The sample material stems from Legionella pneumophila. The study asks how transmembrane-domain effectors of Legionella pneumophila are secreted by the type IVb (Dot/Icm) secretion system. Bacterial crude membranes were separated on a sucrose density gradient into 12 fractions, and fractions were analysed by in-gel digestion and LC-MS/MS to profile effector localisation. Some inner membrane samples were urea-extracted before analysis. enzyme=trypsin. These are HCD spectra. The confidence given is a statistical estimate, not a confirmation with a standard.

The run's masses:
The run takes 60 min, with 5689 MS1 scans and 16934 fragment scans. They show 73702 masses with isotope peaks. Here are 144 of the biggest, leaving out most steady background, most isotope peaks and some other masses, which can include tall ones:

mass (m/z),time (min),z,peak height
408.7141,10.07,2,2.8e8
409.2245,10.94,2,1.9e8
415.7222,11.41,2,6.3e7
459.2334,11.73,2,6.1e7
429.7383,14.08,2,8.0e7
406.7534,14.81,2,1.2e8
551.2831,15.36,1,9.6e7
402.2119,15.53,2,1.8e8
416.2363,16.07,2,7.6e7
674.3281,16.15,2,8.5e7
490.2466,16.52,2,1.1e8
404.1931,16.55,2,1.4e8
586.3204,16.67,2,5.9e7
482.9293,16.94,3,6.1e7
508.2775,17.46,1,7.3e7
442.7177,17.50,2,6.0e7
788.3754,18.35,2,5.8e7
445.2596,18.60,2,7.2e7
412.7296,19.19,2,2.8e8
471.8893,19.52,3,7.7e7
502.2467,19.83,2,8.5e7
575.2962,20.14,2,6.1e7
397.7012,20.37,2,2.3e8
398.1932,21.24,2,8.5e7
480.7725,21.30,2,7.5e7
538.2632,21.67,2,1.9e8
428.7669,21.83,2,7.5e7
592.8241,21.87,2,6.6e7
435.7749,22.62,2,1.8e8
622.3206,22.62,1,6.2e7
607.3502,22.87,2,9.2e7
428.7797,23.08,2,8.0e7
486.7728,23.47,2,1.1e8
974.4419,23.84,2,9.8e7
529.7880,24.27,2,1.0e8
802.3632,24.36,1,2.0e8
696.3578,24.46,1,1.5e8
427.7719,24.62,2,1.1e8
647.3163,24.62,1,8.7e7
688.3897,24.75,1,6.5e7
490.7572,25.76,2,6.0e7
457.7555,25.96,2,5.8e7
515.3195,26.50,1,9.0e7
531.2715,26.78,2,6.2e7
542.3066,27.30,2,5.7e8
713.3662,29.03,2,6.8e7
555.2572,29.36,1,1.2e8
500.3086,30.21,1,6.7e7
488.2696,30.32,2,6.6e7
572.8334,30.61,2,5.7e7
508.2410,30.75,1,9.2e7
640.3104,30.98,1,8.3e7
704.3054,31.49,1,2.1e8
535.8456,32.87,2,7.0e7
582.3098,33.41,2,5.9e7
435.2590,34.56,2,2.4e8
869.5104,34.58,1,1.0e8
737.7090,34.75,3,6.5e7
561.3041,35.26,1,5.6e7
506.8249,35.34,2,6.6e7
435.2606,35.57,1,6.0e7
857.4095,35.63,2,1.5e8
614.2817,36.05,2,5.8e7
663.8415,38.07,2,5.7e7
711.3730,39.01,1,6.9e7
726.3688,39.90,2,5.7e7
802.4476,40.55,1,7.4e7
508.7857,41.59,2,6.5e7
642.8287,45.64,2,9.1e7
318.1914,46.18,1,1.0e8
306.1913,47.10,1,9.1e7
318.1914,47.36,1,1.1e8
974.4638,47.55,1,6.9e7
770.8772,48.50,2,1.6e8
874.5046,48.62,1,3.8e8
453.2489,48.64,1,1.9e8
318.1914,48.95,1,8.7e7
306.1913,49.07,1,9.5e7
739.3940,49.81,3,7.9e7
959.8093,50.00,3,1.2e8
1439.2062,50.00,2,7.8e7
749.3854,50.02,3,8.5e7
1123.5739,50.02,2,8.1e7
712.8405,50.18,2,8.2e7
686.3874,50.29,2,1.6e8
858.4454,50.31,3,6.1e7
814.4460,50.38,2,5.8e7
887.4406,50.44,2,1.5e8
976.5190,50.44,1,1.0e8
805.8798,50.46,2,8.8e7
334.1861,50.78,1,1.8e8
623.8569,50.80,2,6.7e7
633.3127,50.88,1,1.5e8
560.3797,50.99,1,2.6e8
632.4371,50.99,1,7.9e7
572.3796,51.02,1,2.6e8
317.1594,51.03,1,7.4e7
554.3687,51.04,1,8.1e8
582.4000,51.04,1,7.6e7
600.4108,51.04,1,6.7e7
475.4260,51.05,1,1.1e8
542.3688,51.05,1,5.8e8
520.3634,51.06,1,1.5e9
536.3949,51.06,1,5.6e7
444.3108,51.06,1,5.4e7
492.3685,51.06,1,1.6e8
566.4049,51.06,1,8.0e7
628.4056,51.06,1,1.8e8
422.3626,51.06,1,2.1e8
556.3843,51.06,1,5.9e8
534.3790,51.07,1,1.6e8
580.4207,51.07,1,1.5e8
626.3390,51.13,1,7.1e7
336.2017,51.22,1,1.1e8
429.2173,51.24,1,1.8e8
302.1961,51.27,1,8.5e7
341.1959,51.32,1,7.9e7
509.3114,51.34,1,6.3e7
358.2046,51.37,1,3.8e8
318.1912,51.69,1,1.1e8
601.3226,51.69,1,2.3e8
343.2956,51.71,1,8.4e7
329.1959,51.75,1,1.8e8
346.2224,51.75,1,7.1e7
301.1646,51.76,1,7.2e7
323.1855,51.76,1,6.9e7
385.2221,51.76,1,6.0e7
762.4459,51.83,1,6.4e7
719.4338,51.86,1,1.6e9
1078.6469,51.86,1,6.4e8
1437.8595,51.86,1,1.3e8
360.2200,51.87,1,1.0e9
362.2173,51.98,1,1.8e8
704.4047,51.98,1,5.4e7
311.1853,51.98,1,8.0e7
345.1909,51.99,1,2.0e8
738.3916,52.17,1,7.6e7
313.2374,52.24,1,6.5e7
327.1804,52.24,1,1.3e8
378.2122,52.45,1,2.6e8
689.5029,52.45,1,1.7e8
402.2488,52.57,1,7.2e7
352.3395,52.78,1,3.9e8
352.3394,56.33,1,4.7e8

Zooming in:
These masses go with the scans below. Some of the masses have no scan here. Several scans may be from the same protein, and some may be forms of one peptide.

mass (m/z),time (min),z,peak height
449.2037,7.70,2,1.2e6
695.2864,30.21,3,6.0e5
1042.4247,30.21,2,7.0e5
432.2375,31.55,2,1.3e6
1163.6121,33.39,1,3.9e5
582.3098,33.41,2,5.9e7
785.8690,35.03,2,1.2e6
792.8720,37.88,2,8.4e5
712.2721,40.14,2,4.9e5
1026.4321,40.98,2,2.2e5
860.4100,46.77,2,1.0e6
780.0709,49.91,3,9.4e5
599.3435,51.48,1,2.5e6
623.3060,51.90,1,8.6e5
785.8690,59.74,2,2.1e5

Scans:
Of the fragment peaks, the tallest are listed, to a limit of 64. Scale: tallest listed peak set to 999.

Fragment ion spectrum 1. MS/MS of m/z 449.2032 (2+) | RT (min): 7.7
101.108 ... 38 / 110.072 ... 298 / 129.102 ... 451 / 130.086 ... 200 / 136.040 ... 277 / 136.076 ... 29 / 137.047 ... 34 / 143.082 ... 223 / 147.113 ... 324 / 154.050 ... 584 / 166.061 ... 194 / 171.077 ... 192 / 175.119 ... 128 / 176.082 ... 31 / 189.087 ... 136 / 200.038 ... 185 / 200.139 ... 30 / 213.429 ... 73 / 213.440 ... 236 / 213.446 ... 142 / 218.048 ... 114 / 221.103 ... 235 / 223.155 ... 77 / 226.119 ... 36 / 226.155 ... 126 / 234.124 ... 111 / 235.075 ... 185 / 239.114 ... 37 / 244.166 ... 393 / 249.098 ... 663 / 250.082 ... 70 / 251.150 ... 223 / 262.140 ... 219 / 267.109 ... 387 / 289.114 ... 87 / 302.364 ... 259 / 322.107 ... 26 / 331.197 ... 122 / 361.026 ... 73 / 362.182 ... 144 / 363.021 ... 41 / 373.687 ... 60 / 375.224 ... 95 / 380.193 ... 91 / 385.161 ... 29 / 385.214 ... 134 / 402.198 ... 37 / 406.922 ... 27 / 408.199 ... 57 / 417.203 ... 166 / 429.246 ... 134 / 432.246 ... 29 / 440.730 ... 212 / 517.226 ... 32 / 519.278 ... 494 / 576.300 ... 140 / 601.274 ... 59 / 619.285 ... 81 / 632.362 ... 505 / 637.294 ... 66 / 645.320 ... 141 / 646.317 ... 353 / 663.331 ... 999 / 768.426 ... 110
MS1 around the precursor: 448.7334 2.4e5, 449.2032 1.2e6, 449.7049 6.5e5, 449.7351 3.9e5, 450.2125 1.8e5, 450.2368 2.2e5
Potential peptides:
* SM(+15.99)SSNLDK - confident, 99%
Source protein: DUF945 domain-containing protein (JBJ86_08235, A0AAN5T1A0)
Fragment annotation: 101.108 is imm K, 129.102 is y1-H2O, 130.086 is y1-NH3, 147.113 is y1, 171.077 is b2-CH4SO, 235.075 is b2, 262.140 is y2, 289.114 is internal SSN, 322.107 is b3, 375.224 is y3, 402.198 is internal SSNL, 417.203 is parent-CH4SO++, 576.300 is y5, 645.320 is y6-H2O, 663.331 is y6

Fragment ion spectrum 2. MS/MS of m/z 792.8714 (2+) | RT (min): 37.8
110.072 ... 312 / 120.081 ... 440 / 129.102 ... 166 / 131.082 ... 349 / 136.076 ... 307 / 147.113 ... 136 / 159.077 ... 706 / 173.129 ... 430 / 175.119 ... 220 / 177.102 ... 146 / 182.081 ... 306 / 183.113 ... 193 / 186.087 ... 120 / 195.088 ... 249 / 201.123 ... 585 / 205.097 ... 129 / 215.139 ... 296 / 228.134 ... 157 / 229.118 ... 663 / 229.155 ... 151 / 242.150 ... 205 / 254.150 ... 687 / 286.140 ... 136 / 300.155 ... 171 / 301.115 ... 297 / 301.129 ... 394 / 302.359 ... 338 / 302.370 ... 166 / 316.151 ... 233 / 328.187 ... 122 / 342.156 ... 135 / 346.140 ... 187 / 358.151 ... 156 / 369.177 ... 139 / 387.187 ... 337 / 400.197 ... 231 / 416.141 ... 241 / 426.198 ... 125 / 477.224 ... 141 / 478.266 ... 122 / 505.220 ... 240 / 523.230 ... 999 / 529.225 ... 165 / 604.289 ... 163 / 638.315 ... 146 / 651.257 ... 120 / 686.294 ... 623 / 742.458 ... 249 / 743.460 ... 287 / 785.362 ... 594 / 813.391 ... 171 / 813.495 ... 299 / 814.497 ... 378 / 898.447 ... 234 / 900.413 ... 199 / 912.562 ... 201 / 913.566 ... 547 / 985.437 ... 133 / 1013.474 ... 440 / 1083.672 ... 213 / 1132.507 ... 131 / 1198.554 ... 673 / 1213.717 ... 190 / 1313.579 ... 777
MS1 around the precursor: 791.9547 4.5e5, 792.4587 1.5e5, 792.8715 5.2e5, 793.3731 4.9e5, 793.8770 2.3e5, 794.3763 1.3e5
Potential peptides:
* VEGE(+14.02)IE(+14.02)FDGAEFSK - doubtful, 30%
Source protein: DUF945 domain-containing protein (JBJ86_08235, A0AAN5T1A0), if the peptide is right
Fragment annotation: 120.081 is imm F, 129.102 is y1-H2O, 147.113 is y1, 201.123 is a2, 229.118 is b2, 286.140 is b3, 638.315 is y6, 900.413 is y8

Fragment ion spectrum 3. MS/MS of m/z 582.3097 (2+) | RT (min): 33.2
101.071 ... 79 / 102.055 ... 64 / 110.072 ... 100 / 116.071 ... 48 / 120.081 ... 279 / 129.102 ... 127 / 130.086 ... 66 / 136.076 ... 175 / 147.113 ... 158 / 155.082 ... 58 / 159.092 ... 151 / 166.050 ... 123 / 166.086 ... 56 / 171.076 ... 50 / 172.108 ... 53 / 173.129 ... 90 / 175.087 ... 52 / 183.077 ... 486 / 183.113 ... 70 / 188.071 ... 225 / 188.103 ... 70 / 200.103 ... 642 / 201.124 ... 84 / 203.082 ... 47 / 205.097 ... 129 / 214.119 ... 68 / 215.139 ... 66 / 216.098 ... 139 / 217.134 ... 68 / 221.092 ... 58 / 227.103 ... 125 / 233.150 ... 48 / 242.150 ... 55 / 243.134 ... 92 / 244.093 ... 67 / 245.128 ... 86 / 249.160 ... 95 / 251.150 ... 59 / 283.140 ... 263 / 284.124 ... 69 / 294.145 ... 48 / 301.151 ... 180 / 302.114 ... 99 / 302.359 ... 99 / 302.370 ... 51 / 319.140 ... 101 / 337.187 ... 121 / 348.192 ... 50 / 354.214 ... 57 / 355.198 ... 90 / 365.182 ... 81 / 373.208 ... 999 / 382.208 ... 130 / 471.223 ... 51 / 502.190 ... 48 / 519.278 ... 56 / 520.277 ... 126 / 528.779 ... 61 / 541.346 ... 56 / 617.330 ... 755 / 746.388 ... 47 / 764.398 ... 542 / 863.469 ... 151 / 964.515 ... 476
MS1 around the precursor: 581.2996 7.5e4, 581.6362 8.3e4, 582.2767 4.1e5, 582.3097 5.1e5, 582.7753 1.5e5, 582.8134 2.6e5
Potential peptides:
* AQTVFPFPEK - confident, 99%
Source protein: DUF945 domain-containing protein (JBJ86_08235, A0AAN5T1A0)
Fragment annotation: 101.071 is imm Q, 102.055 is imm E, 120.081 is imm F, 129.102 is y1-H2O, 130.086 is y1-NH3, 147.113 is y1, 172.108 is a2, 173.129 is internal TV-CO, 183.077 is b2-NH3, 183.113 is internal TV-H2O, 200.103 is b2, 201.124 is internal TV, 217.134 is internal FP-CO, 227.103 is internal PE, 245.128 is internal FP, 283.140 is b3-H2O, 284.124 is b3-NH3, 301.151 is b3, 348.192 is internal TVF, 355.198 is y3-H2O, 373.208 is y3, 382.208 is b4-H2O, 471.223 is internal PFPE, 520.277 is y4, 617.330 is y5, 746.388 is y6-H2O, 764.398 is y6, 863.469 is y7, 964.515 is y8

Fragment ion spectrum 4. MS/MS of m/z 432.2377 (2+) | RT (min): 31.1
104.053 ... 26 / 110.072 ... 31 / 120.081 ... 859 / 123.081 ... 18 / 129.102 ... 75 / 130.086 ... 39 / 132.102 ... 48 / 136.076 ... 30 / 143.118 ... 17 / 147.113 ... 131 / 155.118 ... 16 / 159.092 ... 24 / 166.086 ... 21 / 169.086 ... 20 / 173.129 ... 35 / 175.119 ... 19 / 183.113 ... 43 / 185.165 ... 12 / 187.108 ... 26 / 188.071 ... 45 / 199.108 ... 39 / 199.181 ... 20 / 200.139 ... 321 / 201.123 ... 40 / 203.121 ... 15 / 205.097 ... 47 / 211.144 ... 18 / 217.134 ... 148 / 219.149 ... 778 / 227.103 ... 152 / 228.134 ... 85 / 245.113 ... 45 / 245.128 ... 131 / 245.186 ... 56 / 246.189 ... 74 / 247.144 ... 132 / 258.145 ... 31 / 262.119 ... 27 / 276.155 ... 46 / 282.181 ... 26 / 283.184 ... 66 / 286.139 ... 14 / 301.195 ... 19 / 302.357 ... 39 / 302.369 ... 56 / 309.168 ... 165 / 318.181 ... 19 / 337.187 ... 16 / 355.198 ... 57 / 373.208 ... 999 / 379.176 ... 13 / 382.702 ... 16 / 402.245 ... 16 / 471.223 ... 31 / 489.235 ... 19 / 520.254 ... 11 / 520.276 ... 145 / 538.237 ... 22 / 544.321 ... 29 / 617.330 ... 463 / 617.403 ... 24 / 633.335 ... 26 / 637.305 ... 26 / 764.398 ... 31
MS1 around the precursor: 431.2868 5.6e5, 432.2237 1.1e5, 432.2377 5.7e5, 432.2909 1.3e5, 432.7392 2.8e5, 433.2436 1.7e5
Compared with scan 3, the neutral mass is about 300.14 Da lighter. Shared peaks include that scan's y1, y3, y4, y5 and y6.
Potential peptides:
* VFPFPEK - confident, 99%
Source protein: DUF945 domain-containing protein (JBJ86_08235, A0AAN5T1A0)
Fragment annotation: 120.081 is imm F, 129.102 is y1-H2O, 130.086 is y1-NH3, 147.113 is y1, 199.108 is internal PE-CO, 217.134 is internal FP-CO, 219.149 is a2, 227.103 is internal PE, 245.128 is internal FP, 247.144 is b2, 258.145 is y2-H2O, 276.155 is y2, 309.168 is y5++, 355.198 is y3-H2O, 373.208 is y3, 382.702 is y6++, 471.223 is internal PFPE, 520.276 is y4, 617.330 is y5, 764.398 is y6

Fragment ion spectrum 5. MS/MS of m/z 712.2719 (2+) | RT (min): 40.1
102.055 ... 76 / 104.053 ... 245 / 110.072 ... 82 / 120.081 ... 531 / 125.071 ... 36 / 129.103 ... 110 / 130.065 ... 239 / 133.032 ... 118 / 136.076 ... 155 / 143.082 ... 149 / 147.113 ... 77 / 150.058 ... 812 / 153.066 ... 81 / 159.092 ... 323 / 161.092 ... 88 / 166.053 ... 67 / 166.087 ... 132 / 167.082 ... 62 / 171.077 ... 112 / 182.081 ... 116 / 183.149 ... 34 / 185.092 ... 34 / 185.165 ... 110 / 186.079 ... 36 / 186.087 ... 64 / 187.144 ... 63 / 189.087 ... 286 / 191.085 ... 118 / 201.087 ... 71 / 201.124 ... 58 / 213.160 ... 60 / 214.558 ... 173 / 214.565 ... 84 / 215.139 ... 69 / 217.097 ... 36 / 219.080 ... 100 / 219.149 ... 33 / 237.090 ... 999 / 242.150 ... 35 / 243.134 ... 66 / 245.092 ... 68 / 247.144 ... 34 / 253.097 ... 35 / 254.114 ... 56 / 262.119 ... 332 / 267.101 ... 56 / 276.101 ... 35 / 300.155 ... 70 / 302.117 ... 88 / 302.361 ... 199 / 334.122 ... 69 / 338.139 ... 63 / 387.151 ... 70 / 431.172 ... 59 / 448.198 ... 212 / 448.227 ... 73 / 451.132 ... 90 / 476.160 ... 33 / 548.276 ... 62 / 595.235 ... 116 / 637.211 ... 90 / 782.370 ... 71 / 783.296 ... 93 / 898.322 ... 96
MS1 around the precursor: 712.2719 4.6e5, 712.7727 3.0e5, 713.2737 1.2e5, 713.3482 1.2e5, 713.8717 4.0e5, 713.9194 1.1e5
Potential peptides:
* FNWM(+15.99)GMDSTTSM - fairly confident, 90%
* FNWMGM(+15.99)DSTTSM - doubtful, 10%
Too few site-determining ions to place the modification firmly.
Source protein: DUF945 domain-containing protein (JBJ86_08235, A0AAN5T1A0)
Fragment annotation (top candidate): 104.053 is imm M, 120.081 is imm F, 150.058 is y1, 159.092 is imm W, 161.092 is internal ST-CO, 171.077 is internal ST-H2O, 189.087 is internal ST, 219.080 is y2-H2O, 237.090 is y2, 245.092 is b2-NH3, 262.119 is b2, 334.122 is internal WM(+15.99), 338.139 is y3, 431.172 is b3-NH3, 448.198 is b3, 451.132 is internal M(+15.99)GMD, 595.235 is b4, 783.296 is b6, 898.322 is b7

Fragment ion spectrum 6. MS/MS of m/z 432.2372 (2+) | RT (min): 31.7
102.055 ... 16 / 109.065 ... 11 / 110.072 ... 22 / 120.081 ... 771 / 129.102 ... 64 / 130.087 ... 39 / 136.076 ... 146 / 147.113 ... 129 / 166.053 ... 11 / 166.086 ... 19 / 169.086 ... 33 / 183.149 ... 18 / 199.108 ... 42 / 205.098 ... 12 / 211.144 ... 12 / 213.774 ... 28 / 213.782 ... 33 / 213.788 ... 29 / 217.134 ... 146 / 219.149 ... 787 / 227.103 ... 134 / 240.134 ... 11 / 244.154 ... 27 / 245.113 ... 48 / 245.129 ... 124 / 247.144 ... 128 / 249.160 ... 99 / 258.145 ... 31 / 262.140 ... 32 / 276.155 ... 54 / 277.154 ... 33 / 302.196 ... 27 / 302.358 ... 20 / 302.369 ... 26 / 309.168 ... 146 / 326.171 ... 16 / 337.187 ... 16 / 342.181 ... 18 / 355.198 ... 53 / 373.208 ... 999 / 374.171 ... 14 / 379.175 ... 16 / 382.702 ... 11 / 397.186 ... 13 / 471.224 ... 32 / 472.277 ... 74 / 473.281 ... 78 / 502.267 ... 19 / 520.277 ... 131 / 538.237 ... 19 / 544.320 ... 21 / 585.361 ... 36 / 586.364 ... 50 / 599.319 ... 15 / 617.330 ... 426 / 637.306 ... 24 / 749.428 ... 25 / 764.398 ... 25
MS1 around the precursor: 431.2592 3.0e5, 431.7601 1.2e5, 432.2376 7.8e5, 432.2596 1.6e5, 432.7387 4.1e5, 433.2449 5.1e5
The same precursor as scan 4. Shared peaks include scan 4's y1, y2, y3, y4, y5, y5++, y6 and y6++.
Potential peptides:
* VFPFPEK - confident, 99%
Source protein: DUF945 domain-containing protein (JBJ86_08235, A0AAN5T1A0)
Fragment annotation: 102.055 is imm E, 120.081 is imm F, 129.102 is y1-H2O, 130.087 is y1-NH3, 147.113 is y1, 199.108 is internal PE-CO, 217.134 is internal FP-CO, 219.149 is a2, 227.103 is internal PE, 245.129 is internal FP, 247.144 is b2, 258.145 is y2-H2O, 276.155 is y2, 309.168 is y5++, 342.181 is internal PFP, 355.198 is y3-H2O, 373.208 is y3, 374.171 is internal FPE, 382.702 is y6++, 471.224 is internal PFPE, 502.267 is y4-H2O, 520.277 is y4, 599.319 is y5-H2O, 617.330 is y5, 764.398 is y6

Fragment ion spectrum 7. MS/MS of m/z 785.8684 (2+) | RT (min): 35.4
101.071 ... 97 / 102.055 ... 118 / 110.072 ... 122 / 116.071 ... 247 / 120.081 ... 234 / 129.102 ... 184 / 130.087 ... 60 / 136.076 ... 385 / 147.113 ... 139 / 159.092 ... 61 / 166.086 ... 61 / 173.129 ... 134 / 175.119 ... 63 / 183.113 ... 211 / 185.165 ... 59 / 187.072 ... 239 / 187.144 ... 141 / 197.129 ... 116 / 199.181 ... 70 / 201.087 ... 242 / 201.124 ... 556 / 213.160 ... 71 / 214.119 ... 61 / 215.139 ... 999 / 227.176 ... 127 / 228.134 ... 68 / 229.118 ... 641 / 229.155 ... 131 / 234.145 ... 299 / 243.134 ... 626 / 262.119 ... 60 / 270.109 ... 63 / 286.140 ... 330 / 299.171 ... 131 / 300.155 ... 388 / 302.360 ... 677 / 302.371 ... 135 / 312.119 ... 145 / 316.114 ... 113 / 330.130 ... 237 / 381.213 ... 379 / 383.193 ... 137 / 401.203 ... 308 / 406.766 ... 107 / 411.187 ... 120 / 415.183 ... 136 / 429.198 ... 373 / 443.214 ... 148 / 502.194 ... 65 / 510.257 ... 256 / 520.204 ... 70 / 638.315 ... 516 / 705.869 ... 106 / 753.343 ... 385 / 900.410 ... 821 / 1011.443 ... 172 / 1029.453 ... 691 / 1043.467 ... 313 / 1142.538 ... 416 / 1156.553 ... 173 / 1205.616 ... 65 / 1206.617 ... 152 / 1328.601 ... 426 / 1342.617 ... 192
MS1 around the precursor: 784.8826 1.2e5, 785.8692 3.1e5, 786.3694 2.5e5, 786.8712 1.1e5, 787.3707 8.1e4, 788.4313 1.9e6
Potential peptides:
* VE(+14.02)GEIEFDGAEFSK - leaning, 70%
* VEGE(+14.02)IEFDGAEFSK - doubtful, 15%
Too few site-determining ions to place the modification firmly.
Source protein: DUF945 domain-containing protein (JBJ86_08235, A0AAN5T1A0)
Fragment annotation (top candidate): 102.055 is imm E, 120.081 is imm F, 129.102 is y1-H2O, 130.087 is y1-NH3, 147.113 is y1, 187.072 is internal GE, 201.087 is internal E(+14.02)G, 215.139 is a2, 234.145 is y2, 243.134 is b2, 300.155 is b3, 312.119 is internal E(+14.02)GE-H2O, 330.130 is internal E(+14.02)GE, 381.213 is y3, 401.203 is a4, 411.187 is b4-H2O, 429.198 is b4, 443.214 is internal E(+14.02)GEI, 510.257 is y4, 638.315 is y6, 753.343 is y7, 900.410 is y8, 1011.443 is y9-H2O, 1029.453 is y9, 1043.467 is b10-H2O, 1142.538 is y10, 1328.601 is y12

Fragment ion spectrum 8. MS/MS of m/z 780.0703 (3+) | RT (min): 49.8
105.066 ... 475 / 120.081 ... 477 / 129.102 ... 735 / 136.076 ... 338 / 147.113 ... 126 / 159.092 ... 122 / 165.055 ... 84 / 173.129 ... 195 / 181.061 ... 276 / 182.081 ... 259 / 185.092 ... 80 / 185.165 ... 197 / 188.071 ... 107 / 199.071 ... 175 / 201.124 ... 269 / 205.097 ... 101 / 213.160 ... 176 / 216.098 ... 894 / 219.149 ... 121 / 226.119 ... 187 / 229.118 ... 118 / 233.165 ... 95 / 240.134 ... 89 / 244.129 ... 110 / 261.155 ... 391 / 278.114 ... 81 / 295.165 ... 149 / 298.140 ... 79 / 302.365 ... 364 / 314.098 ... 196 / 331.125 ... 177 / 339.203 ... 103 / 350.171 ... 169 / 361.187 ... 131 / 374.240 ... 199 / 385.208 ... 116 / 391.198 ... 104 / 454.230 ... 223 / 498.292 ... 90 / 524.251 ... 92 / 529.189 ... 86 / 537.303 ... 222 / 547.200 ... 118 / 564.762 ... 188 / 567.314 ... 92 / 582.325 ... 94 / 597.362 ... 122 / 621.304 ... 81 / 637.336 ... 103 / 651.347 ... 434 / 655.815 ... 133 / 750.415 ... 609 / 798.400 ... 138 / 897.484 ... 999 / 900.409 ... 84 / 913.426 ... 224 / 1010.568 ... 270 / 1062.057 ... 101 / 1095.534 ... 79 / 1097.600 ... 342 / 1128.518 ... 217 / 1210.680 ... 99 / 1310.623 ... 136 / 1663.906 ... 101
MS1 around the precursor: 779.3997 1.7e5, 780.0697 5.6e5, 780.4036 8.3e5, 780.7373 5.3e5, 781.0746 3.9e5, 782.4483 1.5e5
Potential peptides:
* SQDSEKPQLDLSIFVNYLNK - confident, 99%
Source protein: DUF945 domain-containing protein (JBJ86_08235, A0AAN5T1A0)
Fragment annotation: 120.081 is imm F, 129.102 is y1-H2O, 136.076 is imm Y, 147.113 is y1, 173.129 is internal LS-CO, 199.071 is b2-NH3, 201.124 is internal LS, 216.098 is b2, 226.119 is internal PQ, 229.118 is internal LD, 244.129 is y2-NH3, 261.155 is y2, 278.114 is internal NY, 314.098 is b3-NH3, 331.125 is b3, 339.203 is internal PQL, 361.187 is internal FVN, 374.240 is y3, 391.198 is internal NYL, 454.230 is internal PQLD, 524.251 is internal FVNY, 529.189 is b5-H2O, 537.303 is y4, 547.200 is b5, 564.762 is b10++, 567.314 is internal PQLDL, 621.304 is b11++, 651.347 is y5, 655.815 is b12-H2O++, 750.415 is y6, 897.484 is y7, 900.409 is b8, 1010.568 is y8, 1062.057 is y18++, 1097.600 is y9, 1128.518 is b10, 1210.680 is y10, 1310.623 is b12-H2O, 1663.906 is y14

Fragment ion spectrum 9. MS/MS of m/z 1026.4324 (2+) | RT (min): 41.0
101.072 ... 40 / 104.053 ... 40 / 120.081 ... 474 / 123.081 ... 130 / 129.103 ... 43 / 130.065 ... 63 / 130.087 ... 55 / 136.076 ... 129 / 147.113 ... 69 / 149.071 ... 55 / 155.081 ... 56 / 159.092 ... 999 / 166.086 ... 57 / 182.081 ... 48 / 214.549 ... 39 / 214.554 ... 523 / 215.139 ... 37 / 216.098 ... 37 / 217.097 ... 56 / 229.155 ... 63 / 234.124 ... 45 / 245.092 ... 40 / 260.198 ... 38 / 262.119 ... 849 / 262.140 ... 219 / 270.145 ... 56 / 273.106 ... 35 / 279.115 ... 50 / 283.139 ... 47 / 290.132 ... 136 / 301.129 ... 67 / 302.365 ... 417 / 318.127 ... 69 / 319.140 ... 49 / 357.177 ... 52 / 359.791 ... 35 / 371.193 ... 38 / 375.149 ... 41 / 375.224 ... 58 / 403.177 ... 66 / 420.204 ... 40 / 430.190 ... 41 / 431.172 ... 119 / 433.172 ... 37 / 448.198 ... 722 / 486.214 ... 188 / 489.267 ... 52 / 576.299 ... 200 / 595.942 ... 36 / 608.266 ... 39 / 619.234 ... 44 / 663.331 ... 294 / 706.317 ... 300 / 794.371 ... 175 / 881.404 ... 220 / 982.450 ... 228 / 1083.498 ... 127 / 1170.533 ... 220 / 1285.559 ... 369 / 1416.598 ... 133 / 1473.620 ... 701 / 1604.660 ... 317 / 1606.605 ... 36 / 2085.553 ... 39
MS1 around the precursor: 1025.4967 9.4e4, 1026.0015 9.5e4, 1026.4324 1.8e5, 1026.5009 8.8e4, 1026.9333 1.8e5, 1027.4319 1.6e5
Against scan 1, the neutral mass is about 1154.46 Da heavier. Shared peaks include scan 1's y1, y2, y3, y5 and y6.
Potential peptides:
* FNWMGMDSTTSMSSNLDK - confident, 99%
Source protein: DUF945 domain-containing protein (JBJ86_08235, A0AAN5T1A0)
Fragment annotation: 104.053 is imm M, 120.081 is imm F, 129.103 is y1-H2O, 130.087 is y1-NH3, 147.113 is y1, 159.092 is imm W, 234.124 is a2, 245.092 is b2-NH3, 262.119 is b2, 262.140 is y2, 290.132 is internal STT, 301.129 is internal NW, 318.127 is internal WM, 375.149 is internal WMG, 375.224 is y3, 420.204 is a3, 430.190 is b3-H2O, 431.172 is b3-NH3, 448.198 is b3, 489.267 is y4, 576.299 is y5, 619.234 is b5-NH3, 663.331 is y6, 794.371 is y7, 881.404 is y8, 982.450 is y9, 1083.498 is y10, 1170.533 is y11, 1285.559 is y12, 1416.598 is y13, 1473.620 is y14, 1604.660 is y15

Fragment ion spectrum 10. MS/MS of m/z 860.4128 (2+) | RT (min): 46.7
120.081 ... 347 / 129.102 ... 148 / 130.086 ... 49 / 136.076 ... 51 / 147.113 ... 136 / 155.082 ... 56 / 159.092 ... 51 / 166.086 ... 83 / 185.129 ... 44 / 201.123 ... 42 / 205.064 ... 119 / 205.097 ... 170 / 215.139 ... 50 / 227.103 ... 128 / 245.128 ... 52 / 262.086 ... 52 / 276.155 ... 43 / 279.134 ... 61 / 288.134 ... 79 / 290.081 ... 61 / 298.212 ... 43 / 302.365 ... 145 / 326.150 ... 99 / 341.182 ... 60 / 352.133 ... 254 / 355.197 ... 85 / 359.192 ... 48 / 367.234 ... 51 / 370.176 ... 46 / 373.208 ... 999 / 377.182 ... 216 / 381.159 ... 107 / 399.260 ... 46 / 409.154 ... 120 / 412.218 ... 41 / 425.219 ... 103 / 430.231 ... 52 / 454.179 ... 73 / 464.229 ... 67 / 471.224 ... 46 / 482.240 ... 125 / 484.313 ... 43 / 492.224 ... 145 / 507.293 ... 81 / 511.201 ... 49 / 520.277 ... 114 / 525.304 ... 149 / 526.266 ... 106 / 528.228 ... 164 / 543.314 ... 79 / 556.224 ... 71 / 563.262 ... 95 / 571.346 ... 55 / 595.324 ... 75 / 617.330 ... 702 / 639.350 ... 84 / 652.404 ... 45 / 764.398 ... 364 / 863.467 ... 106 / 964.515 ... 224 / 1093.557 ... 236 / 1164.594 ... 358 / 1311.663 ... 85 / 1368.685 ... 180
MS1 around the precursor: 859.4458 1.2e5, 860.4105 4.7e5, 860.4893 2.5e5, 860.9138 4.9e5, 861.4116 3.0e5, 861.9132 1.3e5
Relative to scan 3, this peptide measures about 556.21 Da heavier. Recurring here: that scan's y1, y3, y4, y5, y6, y7 and y8.
Potential peptides:
* FGM(+15.99)GFAQ(+0.98)TVFPFPEK - confident, 99%
Source protein: DUF945 domain-containing protein (JBJ86_08235, A0AAN5T1A0)
Fragment annotation: 120.081 is imm F, 129.102 is y1-H2O, 130.086 is y1-NH3, 147.113 is y1, 201.123 is internal TV, 205.064 is internal GM(+15.99), 205.097 is b2, 227.103 is internal PE, 245.128 is internal FP, 262.086 is internal GM(+15.99)G, 276.155 is y2, 288.134 is b3-CH4SO, 352.133 is b3, 355.197 is y3-H2O, 373.208 is y3, 381.159 is a4, 409.154 is b4, 471.224 is internal PFPE, 492.224 is b5-CH4SO, 520.277 is y4, 528.228 is a5, 556.224 is b5, 563.262 is b6-CH4SO, 617.330 is y5, 764.398 is y6, 863.467 is y7, 964.515 is y8, 1093.557 is y9, 1164.594 is y10, 1311.663 is y11, 1368.685 is y12

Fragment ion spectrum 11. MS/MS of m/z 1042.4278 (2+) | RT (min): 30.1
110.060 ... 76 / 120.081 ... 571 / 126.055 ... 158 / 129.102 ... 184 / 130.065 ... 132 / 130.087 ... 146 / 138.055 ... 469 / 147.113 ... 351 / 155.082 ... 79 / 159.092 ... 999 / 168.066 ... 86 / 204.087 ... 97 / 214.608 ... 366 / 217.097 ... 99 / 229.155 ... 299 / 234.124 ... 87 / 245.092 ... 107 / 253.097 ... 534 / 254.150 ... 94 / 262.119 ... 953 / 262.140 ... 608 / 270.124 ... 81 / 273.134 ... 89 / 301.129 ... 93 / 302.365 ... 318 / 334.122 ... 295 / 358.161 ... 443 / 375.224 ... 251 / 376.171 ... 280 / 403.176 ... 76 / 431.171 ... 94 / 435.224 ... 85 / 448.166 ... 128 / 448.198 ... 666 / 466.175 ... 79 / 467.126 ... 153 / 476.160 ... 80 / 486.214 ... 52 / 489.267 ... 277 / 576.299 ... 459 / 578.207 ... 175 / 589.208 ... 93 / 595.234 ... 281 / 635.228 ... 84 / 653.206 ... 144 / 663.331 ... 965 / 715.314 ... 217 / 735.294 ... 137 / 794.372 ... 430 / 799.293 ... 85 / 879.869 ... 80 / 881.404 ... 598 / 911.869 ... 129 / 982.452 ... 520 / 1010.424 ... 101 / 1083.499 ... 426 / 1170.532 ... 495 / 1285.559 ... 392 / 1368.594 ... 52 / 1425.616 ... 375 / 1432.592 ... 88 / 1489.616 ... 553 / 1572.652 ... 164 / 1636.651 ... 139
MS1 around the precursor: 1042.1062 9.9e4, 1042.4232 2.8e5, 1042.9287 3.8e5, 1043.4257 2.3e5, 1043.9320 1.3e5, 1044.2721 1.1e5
Against scan 9, the neutral mass is about 31.99 Da heavier. The peaks in common include that scan's y5, y6, y7, y8, y9, y10, y11 and y12. Shifted by that mass: that scan's y15 to 1636.651.
Potential peptides:
* FNWM(+15.99)GM(+15.99)DSTTSMSSNLDK - confident, 99%
Source protein: DUF945 domain-containing protein (JBJ86_08235, A0AAN5T1A0)
Fragment annotation: 120.081 is imm F, 129.102 is y1-H2O, 130.087 is y1-NH3, 147.113 is y1, 159.092 is imm W, 234.124 is a2, 245.092 is b2-NH3, 262.119 is b2, 262.140 is y2, 273.134 is internal NW-CO, 301.129 is internal NW, 334.122 is internal WM(+15.99), 375.224 is y3, 431.171 is b3-NH3, 448.166 is internal NWM(+15.99), 448.198 is b3, 467.126 is internal M(+15.99)GM(+15.99)D, 489.267 is y4, 576.299 is y5, 578.207 is b4-NH3, 595.234 is b4, 635.228 is b5-NH3, 663.331 is y6, 735.294 is b6-CH4SO, 794.372 is y7, 799.293 is b6, 879.869 is y16-CH4SO++, 881.404 is y8, 911.869 is y16++, 982.452 is y9, 1010.424 is parent-CH4SO++, 1083.499 is y10, 1170.532 is y11, 1285.559 is y12, 1368.594 is y13-CH4SO, 1425.616 is y14-CH4SO, 1432.592 is y13, 1489.616 is y14, 1572.652 is y15-CH4SO, 1636.651 is y15

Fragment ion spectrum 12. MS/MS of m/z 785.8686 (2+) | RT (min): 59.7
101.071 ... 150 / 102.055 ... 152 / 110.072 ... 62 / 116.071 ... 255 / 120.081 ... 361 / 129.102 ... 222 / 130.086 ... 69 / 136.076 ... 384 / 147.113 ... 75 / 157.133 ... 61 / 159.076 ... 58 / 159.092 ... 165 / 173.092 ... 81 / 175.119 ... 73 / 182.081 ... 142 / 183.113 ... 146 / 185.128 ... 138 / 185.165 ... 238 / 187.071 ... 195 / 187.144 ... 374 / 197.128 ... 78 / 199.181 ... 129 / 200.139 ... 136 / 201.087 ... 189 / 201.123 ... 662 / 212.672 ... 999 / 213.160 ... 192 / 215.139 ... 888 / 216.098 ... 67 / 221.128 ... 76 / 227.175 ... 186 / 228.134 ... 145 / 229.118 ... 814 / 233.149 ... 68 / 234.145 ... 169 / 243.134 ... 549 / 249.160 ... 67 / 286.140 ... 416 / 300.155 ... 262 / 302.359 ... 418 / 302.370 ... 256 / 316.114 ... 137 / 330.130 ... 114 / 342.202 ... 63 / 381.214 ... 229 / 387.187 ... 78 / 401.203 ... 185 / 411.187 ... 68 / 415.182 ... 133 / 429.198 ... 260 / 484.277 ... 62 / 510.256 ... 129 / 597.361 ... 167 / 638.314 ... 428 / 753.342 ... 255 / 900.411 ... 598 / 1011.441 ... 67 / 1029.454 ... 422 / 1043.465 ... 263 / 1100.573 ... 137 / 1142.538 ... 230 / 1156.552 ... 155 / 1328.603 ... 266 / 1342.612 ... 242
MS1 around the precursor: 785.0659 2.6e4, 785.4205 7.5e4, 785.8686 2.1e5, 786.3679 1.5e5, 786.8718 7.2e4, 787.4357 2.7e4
Potential peptides:
* VEGE(+14.02)IEFDGAEFSK - tentative, 50%
* VE(+14.02)GEIEFDGAEFSK - doubtful, 35%
Too few site-determining ions to place the modification firmly.
Source protein: DUF945 domain-containing protein (JBJ86_08235, A0AAN5T1A0)
Fragment annotation (top candidate): 102.055 is imm E, 120.081 is imm F, 129.102 is y1-H2O, 130.086 is y1-NH3, 147.113 is y1, 201.123 is a2, 229.118 is b2, 234.145 is y2, 286.140 is b3, 330.130 is internal EGE(+14.02), 381.214 is y3, 401.203 is a4, 411.187 is b4-H2O, 429.198 is b4, 510.256 is y4, 638.314 is y6, 753.342 is y7, 900.411 is y8, 1011.441 is y9-H2O, 1029.454 is y9, 1043.465 is b10-H2O, 1142.538 is y10, 1342.612 is y12

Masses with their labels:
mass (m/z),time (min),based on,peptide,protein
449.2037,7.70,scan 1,SM(+15.99)SSNLDK,DUF945 domain-containing protein (A0AAN5T1A0)
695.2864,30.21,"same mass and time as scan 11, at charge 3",FNWM(+15.99)GM(+15.99)DSTTSMSSNLDK,DUF945 domain-containing protein (A0AAN5T1A0)
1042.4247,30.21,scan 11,FNWM(+15.99)GM(+15.99)DSTTSMSSNLDK,DUF945 domain-containing protein (A0AAN5T1A0)
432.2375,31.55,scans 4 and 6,VFPFPEK,DUF945 domain-containing protein (A0AAN5T1A0)
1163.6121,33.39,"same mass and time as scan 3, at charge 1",AQTVFPFPEK,DUF945 domain-containing protein (A0AAN5T1A0)
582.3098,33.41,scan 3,AQTVFPFPEK,DUF945 domain-containing protein (A0AAN5T1A0)
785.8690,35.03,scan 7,VE(+14.02)GEIEFDGAEFSK (site uncertain),DUF945 domain-containing protein (A0AAN5T1A0)
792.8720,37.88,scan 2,VEGE(+14.02)IE(+14.02)FDGAEFSK (only a guess),"DUF945 domain-containing protein (A0AAN5T1A0), if the peptide is right"
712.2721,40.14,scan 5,FNWM(+15.99)GMDSTTSM (site uncertain),DUF945 domain-containing protein (A0AAN5T1A0)
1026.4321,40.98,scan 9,FNWMGMDSTTSMSSNLDK,DUF945 domain-containing protein (A0AAN5T1A0)
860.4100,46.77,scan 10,FGM(+15.99)GFAQ(+0.98)TVFPFPEK,DUF945 domain-containing protein (A0AAN5T1A0)
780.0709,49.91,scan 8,SQDSEKPQLDLSIFVNYLNK,DUF945 domain-containing protein (A0AAN5T1A0)
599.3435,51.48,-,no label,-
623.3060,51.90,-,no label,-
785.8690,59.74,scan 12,VEGE(+14.02)IEFDGAEFSK (site uncertain),DUF945 domain-containing protein (A0AAN5T1A0)

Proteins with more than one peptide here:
- Scans 1, 3, 4, 5, 6, 7, 8, 9, 10, 11 and 12: 8 peptides of DUF945 domain-containing protein (JBJ86_08235, A0AAN5T1A0). These scans cover residues 118-132, 142-161 and 182-213 of its 494 residues. Scan 2 may belong here too.